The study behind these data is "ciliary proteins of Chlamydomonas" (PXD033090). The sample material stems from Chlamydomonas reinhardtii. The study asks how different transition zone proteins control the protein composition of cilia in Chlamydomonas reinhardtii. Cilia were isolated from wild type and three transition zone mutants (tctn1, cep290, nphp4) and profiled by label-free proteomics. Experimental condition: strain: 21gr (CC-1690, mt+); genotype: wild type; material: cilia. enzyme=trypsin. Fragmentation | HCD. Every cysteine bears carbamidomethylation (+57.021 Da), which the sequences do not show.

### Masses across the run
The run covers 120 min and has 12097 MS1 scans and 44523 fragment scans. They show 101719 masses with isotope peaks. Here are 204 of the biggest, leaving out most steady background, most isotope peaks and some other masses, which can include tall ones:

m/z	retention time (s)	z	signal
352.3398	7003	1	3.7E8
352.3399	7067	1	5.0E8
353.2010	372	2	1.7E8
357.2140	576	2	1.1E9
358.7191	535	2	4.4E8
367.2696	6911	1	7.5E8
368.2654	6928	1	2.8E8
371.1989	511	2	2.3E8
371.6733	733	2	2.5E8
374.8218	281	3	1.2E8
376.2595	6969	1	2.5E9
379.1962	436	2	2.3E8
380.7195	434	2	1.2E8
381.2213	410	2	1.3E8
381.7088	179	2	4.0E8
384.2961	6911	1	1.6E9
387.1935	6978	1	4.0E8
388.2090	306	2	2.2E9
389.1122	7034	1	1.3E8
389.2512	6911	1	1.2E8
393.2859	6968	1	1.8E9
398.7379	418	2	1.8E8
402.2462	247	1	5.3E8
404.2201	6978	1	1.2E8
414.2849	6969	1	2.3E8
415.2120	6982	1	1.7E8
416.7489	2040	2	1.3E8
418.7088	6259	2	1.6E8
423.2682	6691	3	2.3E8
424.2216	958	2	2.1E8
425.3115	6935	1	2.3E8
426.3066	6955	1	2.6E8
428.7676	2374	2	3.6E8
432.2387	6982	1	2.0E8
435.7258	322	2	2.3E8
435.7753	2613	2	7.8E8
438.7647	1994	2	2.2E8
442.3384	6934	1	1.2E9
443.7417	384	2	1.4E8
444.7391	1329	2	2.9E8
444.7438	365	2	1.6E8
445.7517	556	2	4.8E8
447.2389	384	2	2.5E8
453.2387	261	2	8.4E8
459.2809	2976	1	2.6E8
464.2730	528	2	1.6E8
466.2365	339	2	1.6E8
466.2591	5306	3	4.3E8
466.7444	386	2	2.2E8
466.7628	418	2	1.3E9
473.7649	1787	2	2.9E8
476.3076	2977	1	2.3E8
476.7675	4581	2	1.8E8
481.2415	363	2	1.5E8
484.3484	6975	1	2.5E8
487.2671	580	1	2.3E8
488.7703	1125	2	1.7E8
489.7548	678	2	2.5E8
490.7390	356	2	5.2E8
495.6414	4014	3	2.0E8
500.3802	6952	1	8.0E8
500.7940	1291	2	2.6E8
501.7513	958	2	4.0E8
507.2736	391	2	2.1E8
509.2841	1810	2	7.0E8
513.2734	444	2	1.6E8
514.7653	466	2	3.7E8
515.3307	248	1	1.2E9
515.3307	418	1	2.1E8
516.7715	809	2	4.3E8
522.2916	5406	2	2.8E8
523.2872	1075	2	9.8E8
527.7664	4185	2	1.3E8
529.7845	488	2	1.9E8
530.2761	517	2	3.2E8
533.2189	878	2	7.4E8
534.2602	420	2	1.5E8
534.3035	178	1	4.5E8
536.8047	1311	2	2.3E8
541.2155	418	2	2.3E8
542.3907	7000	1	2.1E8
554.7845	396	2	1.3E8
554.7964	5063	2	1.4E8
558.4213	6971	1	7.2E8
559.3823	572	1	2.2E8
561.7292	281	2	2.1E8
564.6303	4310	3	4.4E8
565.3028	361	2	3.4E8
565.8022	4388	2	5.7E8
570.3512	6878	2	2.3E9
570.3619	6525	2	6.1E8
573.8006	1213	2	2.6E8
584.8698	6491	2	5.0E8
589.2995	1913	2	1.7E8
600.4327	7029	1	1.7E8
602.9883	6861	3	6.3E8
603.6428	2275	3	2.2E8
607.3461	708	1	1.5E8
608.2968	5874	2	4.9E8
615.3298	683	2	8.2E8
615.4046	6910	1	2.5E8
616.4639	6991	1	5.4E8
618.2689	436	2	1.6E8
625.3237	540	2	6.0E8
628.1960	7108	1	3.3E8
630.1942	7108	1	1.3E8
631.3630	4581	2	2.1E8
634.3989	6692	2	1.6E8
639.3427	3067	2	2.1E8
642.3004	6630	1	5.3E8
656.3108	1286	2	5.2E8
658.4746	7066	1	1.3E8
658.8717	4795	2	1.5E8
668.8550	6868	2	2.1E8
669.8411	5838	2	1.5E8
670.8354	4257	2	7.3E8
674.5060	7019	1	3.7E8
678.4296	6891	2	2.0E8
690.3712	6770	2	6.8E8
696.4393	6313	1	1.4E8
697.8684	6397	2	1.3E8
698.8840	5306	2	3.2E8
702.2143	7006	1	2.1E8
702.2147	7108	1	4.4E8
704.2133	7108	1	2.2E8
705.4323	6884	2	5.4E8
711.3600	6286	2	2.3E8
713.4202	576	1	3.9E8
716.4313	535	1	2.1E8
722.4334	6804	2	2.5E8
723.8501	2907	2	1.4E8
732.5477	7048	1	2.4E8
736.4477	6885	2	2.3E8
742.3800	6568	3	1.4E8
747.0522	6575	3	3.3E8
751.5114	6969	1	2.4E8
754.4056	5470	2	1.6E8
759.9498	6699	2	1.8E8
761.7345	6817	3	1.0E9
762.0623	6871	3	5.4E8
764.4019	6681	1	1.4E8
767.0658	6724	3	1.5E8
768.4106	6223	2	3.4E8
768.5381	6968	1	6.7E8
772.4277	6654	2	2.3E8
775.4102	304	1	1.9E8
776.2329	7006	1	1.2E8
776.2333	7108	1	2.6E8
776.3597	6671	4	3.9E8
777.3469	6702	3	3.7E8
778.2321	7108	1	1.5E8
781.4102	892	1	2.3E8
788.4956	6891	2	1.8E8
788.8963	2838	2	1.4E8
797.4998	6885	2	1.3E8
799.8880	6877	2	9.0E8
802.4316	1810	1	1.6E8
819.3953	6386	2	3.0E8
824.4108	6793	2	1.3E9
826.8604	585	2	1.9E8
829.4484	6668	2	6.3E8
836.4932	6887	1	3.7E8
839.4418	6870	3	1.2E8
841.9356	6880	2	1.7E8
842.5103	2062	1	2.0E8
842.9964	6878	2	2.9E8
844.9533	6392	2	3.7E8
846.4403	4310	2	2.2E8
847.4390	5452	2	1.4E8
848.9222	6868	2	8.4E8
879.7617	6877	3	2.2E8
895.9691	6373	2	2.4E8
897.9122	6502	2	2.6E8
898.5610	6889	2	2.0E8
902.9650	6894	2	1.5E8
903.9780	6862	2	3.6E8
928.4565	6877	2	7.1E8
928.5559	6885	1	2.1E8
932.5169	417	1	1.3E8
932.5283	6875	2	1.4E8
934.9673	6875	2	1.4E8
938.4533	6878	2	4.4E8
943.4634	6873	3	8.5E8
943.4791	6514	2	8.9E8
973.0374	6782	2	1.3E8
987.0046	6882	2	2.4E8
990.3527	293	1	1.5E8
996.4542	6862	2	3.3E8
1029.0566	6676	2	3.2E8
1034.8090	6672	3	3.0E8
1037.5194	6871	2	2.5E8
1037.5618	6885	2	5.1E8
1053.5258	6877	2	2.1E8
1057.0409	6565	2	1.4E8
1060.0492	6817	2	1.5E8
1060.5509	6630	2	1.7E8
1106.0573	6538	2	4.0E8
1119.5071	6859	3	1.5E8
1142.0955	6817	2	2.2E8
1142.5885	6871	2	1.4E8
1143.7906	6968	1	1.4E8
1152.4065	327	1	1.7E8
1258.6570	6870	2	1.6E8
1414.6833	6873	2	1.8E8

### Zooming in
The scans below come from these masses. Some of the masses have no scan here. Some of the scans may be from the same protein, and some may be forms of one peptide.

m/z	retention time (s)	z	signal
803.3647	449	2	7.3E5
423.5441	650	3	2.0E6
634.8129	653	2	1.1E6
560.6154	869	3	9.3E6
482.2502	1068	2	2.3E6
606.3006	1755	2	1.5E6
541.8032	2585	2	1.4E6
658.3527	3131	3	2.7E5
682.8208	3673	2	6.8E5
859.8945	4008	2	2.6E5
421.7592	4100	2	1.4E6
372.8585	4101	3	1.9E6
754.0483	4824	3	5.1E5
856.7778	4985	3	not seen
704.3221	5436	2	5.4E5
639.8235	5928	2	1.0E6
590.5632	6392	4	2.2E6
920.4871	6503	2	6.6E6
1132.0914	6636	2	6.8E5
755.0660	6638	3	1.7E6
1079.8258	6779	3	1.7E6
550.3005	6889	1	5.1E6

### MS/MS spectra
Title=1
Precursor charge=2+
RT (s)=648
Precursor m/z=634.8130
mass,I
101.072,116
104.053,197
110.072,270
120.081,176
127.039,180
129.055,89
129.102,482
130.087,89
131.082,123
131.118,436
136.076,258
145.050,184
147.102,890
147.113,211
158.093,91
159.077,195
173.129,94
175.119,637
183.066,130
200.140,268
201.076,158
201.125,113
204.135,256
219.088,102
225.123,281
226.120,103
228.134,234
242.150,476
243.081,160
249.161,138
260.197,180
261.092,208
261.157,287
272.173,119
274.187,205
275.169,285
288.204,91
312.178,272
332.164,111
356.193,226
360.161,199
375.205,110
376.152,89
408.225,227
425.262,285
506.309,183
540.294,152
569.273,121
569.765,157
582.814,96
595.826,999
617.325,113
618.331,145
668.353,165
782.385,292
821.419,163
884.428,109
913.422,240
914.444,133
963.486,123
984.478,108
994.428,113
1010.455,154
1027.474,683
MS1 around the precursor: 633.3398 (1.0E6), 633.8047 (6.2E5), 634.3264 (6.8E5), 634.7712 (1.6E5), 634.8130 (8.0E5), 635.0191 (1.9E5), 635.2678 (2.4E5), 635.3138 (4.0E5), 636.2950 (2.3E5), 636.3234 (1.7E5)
Ion assignments: [(175.119, "y1"), (312.178, "y2"), (425.262, "y3"), (540.294, "y4"), (668.353, "y5"), (782.385, "y6"), (1027.474, "y8"), (242.150, "b2"), (356.193, "b3"), (158.093, "y1-NH3"), (1010.455, "y8-NH3"), (225.123, "b2-NH3"), (101.072, "Imm-Q"), (104.053, "Imm-M"), (110.072, "Imm-H")]
Likeliest peptide: LQNMNQDLHR (prob. 0.99)

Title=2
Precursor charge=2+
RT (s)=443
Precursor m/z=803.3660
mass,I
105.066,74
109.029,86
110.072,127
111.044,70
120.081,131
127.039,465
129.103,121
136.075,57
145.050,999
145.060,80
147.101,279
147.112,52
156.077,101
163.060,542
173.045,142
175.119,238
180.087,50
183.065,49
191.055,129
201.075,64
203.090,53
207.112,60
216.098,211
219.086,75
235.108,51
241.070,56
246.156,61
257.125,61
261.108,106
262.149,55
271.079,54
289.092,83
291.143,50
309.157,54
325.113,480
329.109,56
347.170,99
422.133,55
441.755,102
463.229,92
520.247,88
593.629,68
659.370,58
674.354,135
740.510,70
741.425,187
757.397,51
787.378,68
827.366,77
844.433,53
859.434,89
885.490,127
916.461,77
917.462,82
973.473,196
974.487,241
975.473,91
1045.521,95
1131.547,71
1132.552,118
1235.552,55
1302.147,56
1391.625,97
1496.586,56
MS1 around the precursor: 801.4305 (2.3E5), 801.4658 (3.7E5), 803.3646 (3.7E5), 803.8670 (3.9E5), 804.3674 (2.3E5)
Ion assignments: [(175.119, "y1"), (262.149, "y2"), (674.354, "y8"), (859.434, "y11"), (916.461, "y12"), (973.473, "y13"), (1131.547, "y15"), (216.098, "b2"), (917.462, "y12 isotope")]
Likeliest peptide: SQDGSSAGGGGAGGAGGLSR (prob. 0.90)

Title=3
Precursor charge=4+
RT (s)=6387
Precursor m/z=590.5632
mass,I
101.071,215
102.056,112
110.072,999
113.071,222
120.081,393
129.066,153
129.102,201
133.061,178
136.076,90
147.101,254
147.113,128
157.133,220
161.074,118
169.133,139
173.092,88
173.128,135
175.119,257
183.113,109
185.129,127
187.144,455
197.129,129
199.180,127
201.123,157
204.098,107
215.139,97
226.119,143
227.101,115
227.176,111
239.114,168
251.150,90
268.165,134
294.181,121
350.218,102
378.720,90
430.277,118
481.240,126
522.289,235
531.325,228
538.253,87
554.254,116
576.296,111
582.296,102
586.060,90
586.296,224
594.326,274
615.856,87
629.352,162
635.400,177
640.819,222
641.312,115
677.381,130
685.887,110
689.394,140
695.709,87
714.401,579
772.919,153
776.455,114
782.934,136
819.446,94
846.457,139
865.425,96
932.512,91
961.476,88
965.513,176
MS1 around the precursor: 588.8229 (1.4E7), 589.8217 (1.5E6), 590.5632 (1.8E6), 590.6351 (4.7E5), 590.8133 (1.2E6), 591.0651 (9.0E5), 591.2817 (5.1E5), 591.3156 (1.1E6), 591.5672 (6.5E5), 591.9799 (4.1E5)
Ion assignments: [(175.119, "y1"), (689.394, "y7"), (629.352, "y12^2+"), (685.887, "y13^2+"), (714.401, "y14^2+"), (782.934, "y15^2+"), (522.289, "y15^3+"), (932.512, "y17^2+"), (677.381, "y13-NH3^2+"), (102.056, "a1"), (586.060, "precursor-H2O^4+"), (101.071, "Imm-Q"), (110.072, "Imm-H")]
Likeliest peptide: EQHTWLHGLLSRPDAATALSR (prob. 0.90)

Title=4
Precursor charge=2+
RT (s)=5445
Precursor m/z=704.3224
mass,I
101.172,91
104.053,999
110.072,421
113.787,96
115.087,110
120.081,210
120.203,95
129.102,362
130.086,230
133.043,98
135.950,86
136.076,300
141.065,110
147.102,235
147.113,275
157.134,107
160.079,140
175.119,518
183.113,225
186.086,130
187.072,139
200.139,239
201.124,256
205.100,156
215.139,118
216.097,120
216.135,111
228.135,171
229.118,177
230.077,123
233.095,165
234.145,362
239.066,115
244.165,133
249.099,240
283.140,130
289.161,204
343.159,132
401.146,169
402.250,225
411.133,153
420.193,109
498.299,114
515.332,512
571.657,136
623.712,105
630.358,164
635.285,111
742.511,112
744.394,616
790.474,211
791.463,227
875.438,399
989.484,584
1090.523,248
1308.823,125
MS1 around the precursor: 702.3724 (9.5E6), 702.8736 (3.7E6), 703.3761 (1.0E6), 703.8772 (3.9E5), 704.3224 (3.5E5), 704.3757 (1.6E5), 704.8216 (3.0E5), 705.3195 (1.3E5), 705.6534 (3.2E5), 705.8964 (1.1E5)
Ion assignments: [(175.119, "y1"), (289.161, "y2"), (402.250, "y3"), (515.332, "y4"), (630.358, "y5"), (744.394, "y6"), (875.438, "y7"), (989.484, "y8"), (1090.523, "y9"), (187.072, "b2"), (498.299, "y4-NH3"), (401.146, "b4-H2O"), (343.159, "int(NDL)"), (104.053, "Imm-M")]
Likeliest peptide: ADMTNMNDLLNR (prob. 0.99)

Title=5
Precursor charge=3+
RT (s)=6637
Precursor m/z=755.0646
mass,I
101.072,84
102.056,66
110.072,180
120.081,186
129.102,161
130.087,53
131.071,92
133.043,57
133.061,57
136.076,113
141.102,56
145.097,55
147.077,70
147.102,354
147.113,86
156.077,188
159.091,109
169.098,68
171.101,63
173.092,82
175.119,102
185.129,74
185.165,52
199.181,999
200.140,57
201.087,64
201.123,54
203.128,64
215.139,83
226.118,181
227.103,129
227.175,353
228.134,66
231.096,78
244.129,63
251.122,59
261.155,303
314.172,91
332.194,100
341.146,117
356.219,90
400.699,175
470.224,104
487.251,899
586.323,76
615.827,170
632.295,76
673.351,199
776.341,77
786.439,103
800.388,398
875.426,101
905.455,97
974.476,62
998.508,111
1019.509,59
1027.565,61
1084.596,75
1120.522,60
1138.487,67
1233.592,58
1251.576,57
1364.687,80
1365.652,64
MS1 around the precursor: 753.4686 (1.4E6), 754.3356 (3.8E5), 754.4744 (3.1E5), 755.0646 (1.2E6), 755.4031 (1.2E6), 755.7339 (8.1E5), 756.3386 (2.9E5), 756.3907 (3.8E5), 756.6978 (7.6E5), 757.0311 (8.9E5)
Ion assignments: [(147.113, "y1"), (261.155, "y2"), (487.251, "y4"), (244.129, "y4^2+"), (586.323, "y5"), (673.351, "y6"), (786.439, "y7"), (227.175, "b2"), (356.219, "b3"), (129.102, "y1-H2O"), (130.087, "y1-NH3"), (470.224, "y4-NH3"), (1233.592, "b11-NH3"), (199.181, "a2"), (173.092, "int(EA-CO)"), (185.129, "int(AL)"), (200.140, "int(NL-CO)"), (201.087, "int(EA)"), (201.123, "int(IS)"), (227.103, "int(PE)"), (228.134, "int(NL)"), (314.172, "int(IEA)"), (341.146, "int(PEN)"), (102.056, "Imm-E"), (110.072, "Imm-H"), (133.043, "Imm-C(cam)")]
Likeliest peptide: LIEALCAEHNVNLISVPENK (prob. 0.90)

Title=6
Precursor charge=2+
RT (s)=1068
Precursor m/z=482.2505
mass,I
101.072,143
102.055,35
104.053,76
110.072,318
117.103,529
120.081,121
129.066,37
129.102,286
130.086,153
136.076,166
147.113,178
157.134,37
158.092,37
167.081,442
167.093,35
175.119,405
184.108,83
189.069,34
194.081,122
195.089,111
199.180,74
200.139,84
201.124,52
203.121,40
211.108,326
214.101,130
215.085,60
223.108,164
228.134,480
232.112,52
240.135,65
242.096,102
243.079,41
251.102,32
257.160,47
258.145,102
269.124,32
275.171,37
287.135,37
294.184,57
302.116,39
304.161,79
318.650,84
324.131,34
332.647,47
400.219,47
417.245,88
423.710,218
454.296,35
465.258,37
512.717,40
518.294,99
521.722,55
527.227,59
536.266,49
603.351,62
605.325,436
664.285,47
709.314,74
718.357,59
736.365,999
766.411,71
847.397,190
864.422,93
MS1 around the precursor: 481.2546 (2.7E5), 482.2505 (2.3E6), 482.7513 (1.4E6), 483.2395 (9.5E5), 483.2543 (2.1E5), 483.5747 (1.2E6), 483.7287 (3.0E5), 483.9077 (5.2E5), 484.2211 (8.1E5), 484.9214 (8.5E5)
Ion assignments: [(175.119, "y1"), (304.161, "y2"), (417.245, "y3"), (518.294, "y4"), (605.325, "y5"), (736.365, "y6"), (864.422, "y7"), (228.134, "b2"), (158.092, "y1-NH3"), (287.135, "y2-NH3"), (400.219, "y3-NH3"), (718.357, "y6-H2O"), (847.397, "y7-NH3"), (423.710, "y7-H2O^2+"), (211.108, "b2-NH3"), (200.139, "a2"), (101.072, "Imm-Q"), (102.055, "Imm-E"), (104.053, "Imm-M")]
Likeliest peptide: VQMSTLER (prob. 0.99)

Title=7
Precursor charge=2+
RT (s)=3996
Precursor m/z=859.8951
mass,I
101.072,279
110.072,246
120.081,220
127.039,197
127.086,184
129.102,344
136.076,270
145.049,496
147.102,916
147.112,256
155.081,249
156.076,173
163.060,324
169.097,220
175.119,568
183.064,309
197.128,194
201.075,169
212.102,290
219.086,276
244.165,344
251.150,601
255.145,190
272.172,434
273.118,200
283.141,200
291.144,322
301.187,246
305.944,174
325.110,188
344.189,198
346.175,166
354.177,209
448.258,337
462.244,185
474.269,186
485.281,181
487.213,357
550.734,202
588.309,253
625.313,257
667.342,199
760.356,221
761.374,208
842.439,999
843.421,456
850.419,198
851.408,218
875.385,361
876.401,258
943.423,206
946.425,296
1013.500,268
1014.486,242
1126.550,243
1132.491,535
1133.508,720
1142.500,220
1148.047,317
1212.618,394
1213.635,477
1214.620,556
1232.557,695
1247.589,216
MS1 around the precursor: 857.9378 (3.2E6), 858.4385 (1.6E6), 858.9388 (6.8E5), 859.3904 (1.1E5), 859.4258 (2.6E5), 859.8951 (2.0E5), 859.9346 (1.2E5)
Ion assignments: [(175.119, "y1"), (272.172, "y2"), (588.309, "y6"), (760.356, "y8"), (875.385, "y9"), (946.425, "y10"), (1132.491, "y11"), (487.213, "b6"), (255.145, "y2-NH3")]
Likeliest peptide: DSAGGVVWADGDSAGTPR via the M+1 peak (prob. 0.90)

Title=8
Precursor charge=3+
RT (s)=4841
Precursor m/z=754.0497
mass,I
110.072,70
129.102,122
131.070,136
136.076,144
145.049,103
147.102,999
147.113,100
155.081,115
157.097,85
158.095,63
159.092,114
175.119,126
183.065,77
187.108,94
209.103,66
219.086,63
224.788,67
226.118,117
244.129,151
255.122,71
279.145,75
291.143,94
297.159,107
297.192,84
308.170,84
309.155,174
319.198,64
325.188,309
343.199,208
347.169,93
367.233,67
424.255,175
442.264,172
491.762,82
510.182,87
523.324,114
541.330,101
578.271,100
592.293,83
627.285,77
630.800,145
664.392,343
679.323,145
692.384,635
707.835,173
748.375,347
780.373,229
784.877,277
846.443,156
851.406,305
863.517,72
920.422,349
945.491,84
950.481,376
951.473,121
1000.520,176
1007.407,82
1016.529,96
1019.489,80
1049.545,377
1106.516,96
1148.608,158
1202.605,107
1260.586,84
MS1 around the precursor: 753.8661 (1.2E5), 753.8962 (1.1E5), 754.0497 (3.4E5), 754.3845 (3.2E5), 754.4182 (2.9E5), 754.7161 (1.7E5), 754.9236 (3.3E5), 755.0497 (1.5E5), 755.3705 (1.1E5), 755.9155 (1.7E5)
Ion assignments: [(175.119, "y1"), (578.271, "y6"), (748.375, "y8"), (920.422, "y10"), (1019.489, "y11"), (1106.516, "y12"), (1260.586, "y14"), (630.800, "y14^2+"), (707.835, "y16^2+"), (784.877, "y18^2+"), (297.159, "b7^2+"), (692.384, "b8"), (846.443, "b10"), (1000.520, "b12"), (158.095, "y1-NH3"), (491.762, "b12-H2O^2+"), (226.118, "int(GAP)"), (244.129, "int(GSV)"), (309.155, "int(PGPG)"), (325.188, "int(GAPV)")]
Likeliest peptide: RPGGGAPVPGPGPGSVGN(+0.98)GLGAGSMR (prob. 0.90)

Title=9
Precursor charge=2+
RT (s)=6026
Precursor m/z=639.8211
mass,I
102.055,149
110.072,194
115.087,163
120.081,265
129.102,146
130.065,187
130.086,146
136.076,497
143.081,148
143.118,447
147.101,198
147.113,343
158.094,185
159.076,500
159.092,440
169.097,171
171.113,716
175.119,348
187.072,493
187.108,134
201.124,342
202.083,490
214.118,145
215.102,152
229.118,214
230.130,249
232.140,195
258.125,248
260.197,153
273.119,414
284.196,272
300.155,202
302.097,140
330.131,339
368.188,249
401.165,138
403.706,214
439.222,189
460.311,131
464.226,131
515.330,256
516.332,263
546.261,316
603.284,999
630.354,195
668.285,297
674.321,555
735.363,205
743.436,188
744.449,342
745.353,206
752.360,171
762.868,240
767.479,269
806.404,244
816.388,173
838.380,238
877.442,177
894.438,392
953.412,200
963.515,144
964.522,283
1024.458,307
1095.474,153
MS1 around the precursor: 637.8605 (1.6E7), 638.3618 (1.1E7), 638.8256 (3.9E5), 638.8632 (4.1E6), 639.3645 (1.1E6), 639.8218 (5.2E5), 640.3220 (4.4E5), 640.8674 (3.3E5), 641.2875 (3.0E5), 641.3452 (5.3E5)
Ion assignments: [(175.119, "y1"), (515.330, "y5"), (630.354, "y6"), (743.436, "y7"), (963.515, "y9"), (187.072, "b2"), (158.094, "y1-NH3"), (159.076, "a2"), (102.055, "Imm-E"), (136.076, "Imm-Y")]
Likeliest peptide: DAEGYLDGAVLR (prob. 0.99)

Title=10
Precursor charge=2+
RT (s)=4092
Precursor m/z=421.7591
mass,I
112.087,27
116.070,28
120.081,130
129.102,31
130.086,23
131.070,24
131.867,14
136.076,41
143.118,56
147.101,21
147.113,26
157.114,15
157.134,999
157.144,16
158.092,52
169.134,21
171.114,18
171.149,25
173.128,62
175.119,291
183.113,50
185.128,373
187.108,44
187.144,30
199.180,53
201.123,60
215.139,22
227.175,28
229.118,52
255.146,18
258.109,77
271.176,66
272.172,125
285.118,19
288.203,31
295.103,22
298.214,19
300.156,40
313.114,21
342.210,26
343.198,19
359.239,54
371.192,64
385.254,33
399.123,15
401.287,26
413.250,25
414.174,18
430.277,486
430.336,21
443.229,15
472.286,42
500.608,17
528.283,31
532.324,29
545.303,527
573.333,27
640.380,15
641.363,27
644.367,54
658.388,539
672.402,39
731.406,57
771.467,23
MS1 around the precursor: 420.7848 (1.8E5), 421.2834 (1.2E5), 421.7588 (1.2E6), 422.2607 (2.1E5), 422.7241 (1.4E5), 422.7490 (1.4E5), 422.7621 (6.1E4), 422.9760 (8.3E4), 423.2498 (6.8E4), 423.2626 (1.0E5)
Ion assignments: [(175.119, "y1"), (288.203, "y2"), (359.239, "y3"), (430.277, "y4"), (545.303, "y5"), (658.388, "y6"), (771.467, "y7"), (185.128, "b2"), (298.214, "b3"), (158.092, "y1-NH3"), (271.176, "y2-NH3"), (342.210, "y3-NH3"), (640.380, "y6-H2O"), (641.363, "y6-NH3"), (157.134, "a2"), (199.180, "int(LL-CO)"), (201.123, "int(LD-CO)"), (227.175, "int(LL)"), (229.118, "int(LD)"), (258.109, "int(DAA)"), (300.156, "int(LDA)"), (371.192, "int(LDAA)"), (112.087, "Imm-R-NH3")]
Likeliest peptide: ALLDAALR (prob. 0.99)

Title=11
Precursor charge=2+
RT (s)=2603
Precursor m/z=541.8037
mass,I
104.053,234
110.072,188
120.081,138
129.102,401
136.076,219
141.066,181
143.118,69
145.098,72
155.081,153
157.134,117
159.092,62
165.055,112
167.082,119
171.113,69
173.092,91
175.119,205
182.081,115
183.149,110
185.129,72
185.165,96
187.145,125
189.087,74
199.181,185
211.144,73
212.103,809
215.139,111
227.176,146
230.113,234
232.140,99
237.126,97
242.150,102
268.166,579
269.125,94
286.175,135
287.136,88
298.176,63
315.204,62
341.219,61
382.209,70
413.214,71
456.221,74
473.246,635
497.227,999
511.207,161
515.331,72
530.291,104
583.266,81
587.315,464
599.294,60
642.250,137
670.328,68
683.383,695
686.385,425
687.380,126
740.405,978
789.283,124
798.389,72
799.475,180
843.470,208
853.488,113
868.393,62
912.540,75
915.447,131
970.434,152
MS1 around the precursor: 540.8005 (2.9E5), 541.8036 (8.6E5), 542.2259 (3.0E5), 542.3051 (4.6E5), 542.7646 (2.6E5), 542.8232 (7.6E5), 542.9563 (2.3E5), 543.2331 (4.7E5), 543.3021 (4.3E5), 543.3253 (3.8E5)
Ion assignments: [(175.119, "y1"), (232.140, "y2"), (473.246, "y5"), (683.383, "y7"), (740.405, "y8"), (853.488, "y9"), (230.113, "b3"), (456.221, "y5-NH3"), (141.066, "b2-H2O"), (212.103, "b3-H2O"), (382.209, "b5-H2O"), (242.150, "int(ALG)"), (268.166, "int(LGP)"), (286.175, "int(TAL)")]
Likeliest peptide: GTALGPLPGSGR (prob. 0.99)

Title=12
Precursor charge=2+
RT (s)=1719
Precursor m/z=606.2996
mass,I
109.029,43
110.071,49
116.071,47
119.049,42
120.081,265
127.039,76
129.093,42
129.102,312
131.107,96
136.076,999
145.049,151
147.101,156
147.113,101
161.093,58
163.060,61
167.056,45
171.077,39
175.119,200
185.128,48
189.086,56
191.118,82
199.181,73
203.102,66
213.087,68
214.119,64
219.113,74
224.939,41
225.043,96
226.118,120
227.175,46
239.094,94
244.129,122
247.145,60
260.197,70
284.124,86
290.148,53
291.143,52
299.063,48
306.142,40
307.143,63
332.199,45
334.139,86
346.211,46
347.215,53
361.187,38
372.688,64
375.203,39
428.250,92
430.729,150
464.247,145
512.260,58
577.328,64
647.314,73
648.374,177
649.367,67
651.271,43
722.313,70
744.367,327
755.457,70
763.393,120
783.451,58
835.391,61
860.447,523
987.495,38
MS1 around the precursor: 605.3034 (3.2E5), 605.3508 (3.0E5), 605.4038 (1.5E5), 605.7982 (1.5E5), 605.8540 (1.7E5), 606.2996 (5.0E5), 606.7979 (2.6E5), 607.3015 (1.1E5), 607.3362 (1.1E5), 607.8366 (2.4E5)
Ion assignments: [(175.119, "y1"), (464.247, "y4"), (577.328, "y5"), (648.374, "y6"), (763.393, "y7"), (860.447, "y8"), (430.729, "y8^2+"), (512.260, "y9^2+"), (189.086, "b2"), (835.391, "b8"), (171.077, "b2-H2O"), (334.139, "b3-H2O"), (161.093, "a2"), (185.128, "int(AI)"), (203.102, "int(TT)"), (213.087, "int(PD)"), (284.124, "int(PDA)"), (136.076, "Imm-Y")]
Likeliest peptide: STYPDAISTTR (prob. 0.99)

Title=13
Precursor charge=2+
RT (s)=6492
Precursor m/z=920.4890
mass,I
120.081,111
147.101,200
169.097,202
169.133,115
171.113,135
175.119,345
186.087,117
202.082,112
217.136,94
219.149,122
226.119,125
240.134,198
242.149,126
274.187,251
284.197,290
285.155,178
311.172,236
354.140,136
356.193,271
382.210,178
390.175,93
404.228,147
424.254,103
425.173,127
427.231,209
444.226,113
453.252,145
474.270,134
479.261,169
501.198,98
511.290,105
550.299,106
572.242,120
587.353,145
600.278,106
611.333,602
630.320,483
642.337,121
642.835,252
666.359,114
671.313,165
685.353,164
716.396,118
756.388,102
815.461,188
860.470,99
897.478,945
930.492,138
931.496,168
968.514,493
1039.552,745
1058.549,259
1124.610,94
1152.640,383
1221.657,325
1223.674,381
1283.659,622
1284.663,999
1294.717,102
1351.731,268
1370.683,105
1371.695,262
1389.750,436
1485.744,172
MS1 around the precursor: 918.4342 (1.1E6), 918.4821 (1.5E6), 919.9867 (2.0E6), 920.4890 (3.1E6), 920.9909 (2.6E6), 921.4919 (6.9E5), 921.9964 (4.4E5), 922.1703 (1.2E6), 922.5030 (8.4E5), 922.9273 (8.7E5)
Ion assignments: [(175.119, "y1"), (404.228, "y4"), (630.320, "y6"), (897.478, "y9"), (968.514, "y10"), (1039.552, "y11"), (1152.640, "y12"), (1223.674, "y13"), (1294.717, "y14"), (1351.731, "y15"), (600.278, "b7-NH3"), (671.313, "b8-NH3"), (219.149, "a2"), (240.134, "int(AAP)"), (311.172, "int(AAPA)"), (390.175, "int(FGNA)"), (120.081, "Imm-F")]
Likeliest peptide: VFGNAGAALAAPAVPEATGR (prob. 0.99)

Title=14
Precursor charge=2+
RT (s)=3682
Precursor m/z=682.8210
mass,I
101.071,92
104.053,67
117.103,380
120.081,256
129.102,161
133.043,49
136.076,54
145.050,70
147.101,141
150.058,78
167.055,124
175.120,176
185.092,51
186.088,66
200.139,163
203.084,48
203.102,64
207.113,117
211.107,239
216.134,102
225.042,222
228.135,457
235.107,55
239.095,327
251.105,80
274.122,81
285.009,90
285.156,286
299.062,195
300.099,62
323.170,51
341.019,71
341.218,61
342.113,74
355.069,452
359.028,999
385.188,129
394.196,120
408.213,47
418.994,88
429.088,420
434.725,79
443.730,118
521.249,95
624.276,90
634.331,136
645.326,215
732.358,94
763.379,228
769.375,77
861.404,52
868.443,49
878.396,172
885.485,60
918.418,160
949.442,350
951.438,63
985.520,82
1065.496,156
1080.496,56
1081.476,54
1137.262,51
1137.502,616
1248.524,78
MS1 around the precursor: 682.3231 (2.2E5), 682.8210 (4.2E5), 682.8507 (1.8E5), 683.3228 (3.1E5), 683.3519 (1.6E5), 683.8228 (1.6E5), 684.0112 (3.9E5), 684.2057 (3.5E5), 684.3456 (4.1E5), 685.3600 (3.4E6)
Ion assignments: [(175.120, "y1"), (521.249, "y4"), (634.331, "y5"), (763.379, "y6"), (878.396, "y7"), (949.442, "y8"), (1080.496, "y9"), (1137.502, "y10"), (228.135, "b2"), (285.156, "b3"), (1248.524, "y11-NH3"), (624.276, "y11-H2O^2+"), (211.107, "b2-NH3"), (200.139, "a2"), (101.071, "Imm-Q"), (104.053, "Imm-M")]
Likeliest peptide: VQGMADELNTMR (prob. 0.99)

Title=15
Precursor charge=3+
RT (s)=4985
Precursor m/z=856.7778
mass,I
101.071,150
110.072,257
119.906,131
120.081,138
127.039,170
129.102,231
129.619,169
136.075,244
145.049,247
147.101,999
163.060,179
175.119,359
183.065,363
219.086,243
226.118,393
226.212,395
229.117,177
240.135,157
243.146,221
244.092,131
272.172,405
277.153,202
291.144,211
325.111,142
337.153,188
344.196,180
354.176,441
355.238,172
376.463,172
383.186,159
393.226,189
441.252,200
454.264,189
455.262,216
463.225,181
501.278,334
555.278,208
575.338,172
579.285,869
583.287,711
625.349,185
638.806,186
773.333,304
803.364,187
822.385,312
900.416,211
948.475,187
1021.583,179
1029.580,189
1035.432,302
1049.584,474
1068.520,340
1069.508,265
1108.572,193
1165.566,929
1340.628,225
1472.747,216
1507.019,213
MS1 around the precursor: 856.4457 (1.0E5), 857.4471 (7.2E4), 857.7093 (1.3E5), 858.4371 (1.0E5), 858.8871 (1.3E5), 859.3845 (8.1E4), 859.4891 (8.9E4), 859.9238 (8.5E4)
Ion assignments: [(175.119, "y1"), (803.364, "y7"), (900.416, "y8"), (1068.520, "y10"), (1165.566, "y11"), (583.287, "y11^2+"), (240.135, "b3"), (344.196, "b7^2+"), (441.252, "b9^2+"), (1049.584, "b11"), (638.806, "y12-NH3^2+"), (226.118, "int(APG)"), (354.176, "int(PQQ)"), (101.071, "Imm-Q"), (136.075, "Imm-Y")]
Likeliest peptide: AAPPRPPPPPAPQQPPAPGSSAYYR via the M+1 peak (prob. 0.85); or other (prob. 0.15)

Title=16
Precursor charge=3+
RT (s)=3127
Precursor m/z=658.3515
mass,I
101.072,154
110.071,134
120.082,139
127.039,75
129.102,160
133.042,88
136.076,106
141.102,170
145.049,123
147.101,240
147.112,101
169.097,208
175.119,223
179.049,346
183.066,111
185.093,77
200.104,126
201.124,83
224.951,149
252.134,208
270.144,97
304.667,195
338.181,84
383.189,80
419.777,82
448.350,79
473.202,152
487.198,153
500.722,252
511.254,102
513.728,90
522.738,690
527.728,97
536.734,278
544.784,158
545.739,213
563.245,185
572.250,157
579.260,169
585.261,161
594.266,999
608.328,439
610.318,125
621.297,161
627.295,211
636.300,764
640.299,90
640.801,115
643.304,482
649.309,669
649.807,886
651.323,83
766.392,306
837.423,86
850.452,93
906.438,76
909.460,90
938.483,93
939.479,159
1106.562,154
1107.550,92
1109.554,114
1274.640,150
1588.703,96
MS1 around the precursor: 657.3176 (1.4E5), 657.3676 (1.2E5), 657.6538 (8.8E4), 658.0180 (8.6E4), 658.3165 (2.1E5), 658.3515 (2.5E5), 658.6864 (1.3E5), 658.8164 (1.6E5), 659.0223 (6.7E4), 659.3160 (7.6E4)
Ion assignments: [(175.119, "y1"), (608.328, "y6"), (304.667, "y6^2+"), (766.392, "y8"), (837.423, "y9"), (938.483, "y10"), (1106.562, "y12"), (200.104, "b2"), (544.784, "y12-H2O^2+"), (383.189, "b4-NH3"), (511.254, "b5-NH3"), (610.318, "b6-NH3"), (101.072, "a1"), (110.071, "Imm-H"), (939.479, "y10 isotope")]
Likeliest peptide: QASLQVAPAPATAGTPAAGHR via the M+1 peak (prob. 0.90)

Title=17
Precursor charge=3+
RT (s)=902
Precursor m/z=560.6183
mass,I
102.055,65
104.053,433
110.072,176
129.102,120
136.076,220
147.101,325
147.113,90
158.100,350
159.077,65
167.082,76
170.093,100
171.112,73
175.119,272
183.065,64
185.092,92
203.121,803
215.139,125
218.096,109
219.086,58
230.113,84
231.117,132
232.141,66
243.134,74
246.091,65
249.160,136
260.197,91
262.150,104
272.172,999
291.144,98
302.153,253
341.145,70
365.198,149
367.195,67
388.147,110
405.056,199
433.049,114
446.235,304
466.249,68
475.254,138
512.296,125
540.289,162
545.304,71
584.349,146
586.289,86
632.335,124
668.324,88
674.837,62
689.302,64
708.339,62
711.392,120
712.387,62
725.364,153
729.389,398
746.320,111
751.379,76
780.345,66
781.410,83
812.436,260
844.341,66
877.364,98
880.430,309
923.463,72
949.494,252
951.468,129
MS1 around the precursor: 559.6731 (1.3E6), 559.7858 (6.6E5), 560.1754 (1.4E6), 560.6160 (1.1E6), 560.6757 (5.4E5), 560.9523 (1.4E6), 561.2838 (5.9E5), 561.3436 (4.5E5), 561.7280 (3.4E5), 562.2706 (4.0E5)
Ion assignments: [(175.119, "y1"), (262.150, "y2"), (446.235, "y4"), (545.304, "y5"), (632.335, "y6"), (729.389, "y7"), (365.198, "y7^2+"), (540.289, "b5"), (751.379, "b8"), (880.430, "b9"), (951.468, "b10"), (923.463, "a10"), (341.145, "int(PGGE)"), (102.055, "Imm-E")]
Likeliest peptide: RPTNAPGGEAPSVPSSR (prob. 0.90)
Further peaks fit a co-eluting peptide: MVTGDNIHTAQHISR (3+), giving b2 231.117, y4 512.296, y6 711.392, y7 812.436, y8 949.494

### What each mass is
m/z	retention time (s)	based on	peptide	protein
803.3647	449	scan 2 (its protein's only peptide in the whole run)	SQDGSSAGGGGAGGAGGLSR	Uncharacterized protein (A0A2K3CR03) (rests on one peptide)
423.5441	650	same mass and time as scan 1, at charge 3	LQNMNQDLHR	Flagellar associated protein (A0A2K3D3W4)
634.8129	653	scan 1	LQNMNQDLHR	Flagellar associated protein (A0A2K3D3W4)
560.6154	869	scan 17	RPTNAPGGEAPSVPSSR	Flagellar associated protein (A0A2K3D3W4)
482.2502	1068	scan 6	VQMSTLER	Flagellar associated protein (A0A2K3D3W4)
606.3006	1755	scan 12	STYPDAISTTR	Flagellar associated protein (A0A2K3D3W4)
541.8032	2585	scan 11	GTALGPLPGSGR	Flagellar associated protein (A0A2K3D3W4)
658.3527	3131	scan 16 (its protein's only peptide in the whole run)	QASLQVAPAPATAGTPAAGHR via the M+1 peak	Uncharacterized protein (A0A2K3CR03) (rests on one peptide)
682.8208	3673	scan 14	VQGMADELNTMR	Flagellar associated protein (A0A2K3D3W4)
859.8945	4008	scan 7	DSAGGVVWADGDSAGTPR via the M+1 peak	Flagellar associated protein (A0A2K3D3W4)
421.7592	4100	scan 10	ALLDAALR	Flagellar associated protein (A0A2K3D3W4)
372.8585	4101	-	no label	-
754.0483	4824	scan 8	RPGGGAPVPGPGPGSVGN(+0.98)GLGAGSMR	Flagellar associated protein (A0A2K3D3W4)
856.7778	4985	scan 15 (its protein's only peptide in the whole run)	AAPPRPPPPPAPQQPPAPGSSAYYR via the M+1 peak	Uncharacterized protein (A0A2K3CR03) (rests on one peptide)
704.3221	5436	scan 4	ADMTNMNDLLNR	Flagellar associated protein (A0A2K3D3W4)
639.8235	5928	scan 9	DAEGYLDGAVLR	Flagellar associated protein (A0A2K3D3W4)
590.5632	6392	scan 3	EQHTWLHGLLSRPDAATALSR	Flagellar associated protein (A0A2K3D3W4)
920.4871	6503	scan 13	VFGNAGAALAAPAVPEATGR	Flagellar associated protein (A0A2K3D3W4)
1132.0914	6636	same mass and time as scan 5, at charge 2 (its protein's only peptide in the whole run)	LIEALCAEHNVNLISVPENK	40S ribosomal protein S12 (A8J9T0) (rests on one peptide)
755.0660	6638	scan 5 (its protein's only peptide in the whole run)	LIEALCAEHNVNLISVPENK	40S ribosomal protein S12 (A8J9T0) (rests on one peptide)
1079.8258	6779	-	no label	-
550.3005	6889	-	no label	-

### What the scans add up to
- Scans 1, 3, 4, 6, 7, 8, 9, 10, 11, 12, 13, 14 and 17: 13 peptides of Flagellar associated protein (CHLRE_12g518050v5, A0A2K3D3W4). These scans cover residues 169-194, 206-217, 289-296, 335-345, 460-471, 550-561, 604-611, 641-652, 770-786, 845-865, 946-955, 1319-1338 and 1446-1463 of its 1468 residues.
- Scans 2, 15 and 16: 3 peptides of Uncharacterized protein (CHLRE_17g731001v5, A0A2K3CR03). These scans cover residues 110-130, 300-319 and 766-790 of its 1245 residues.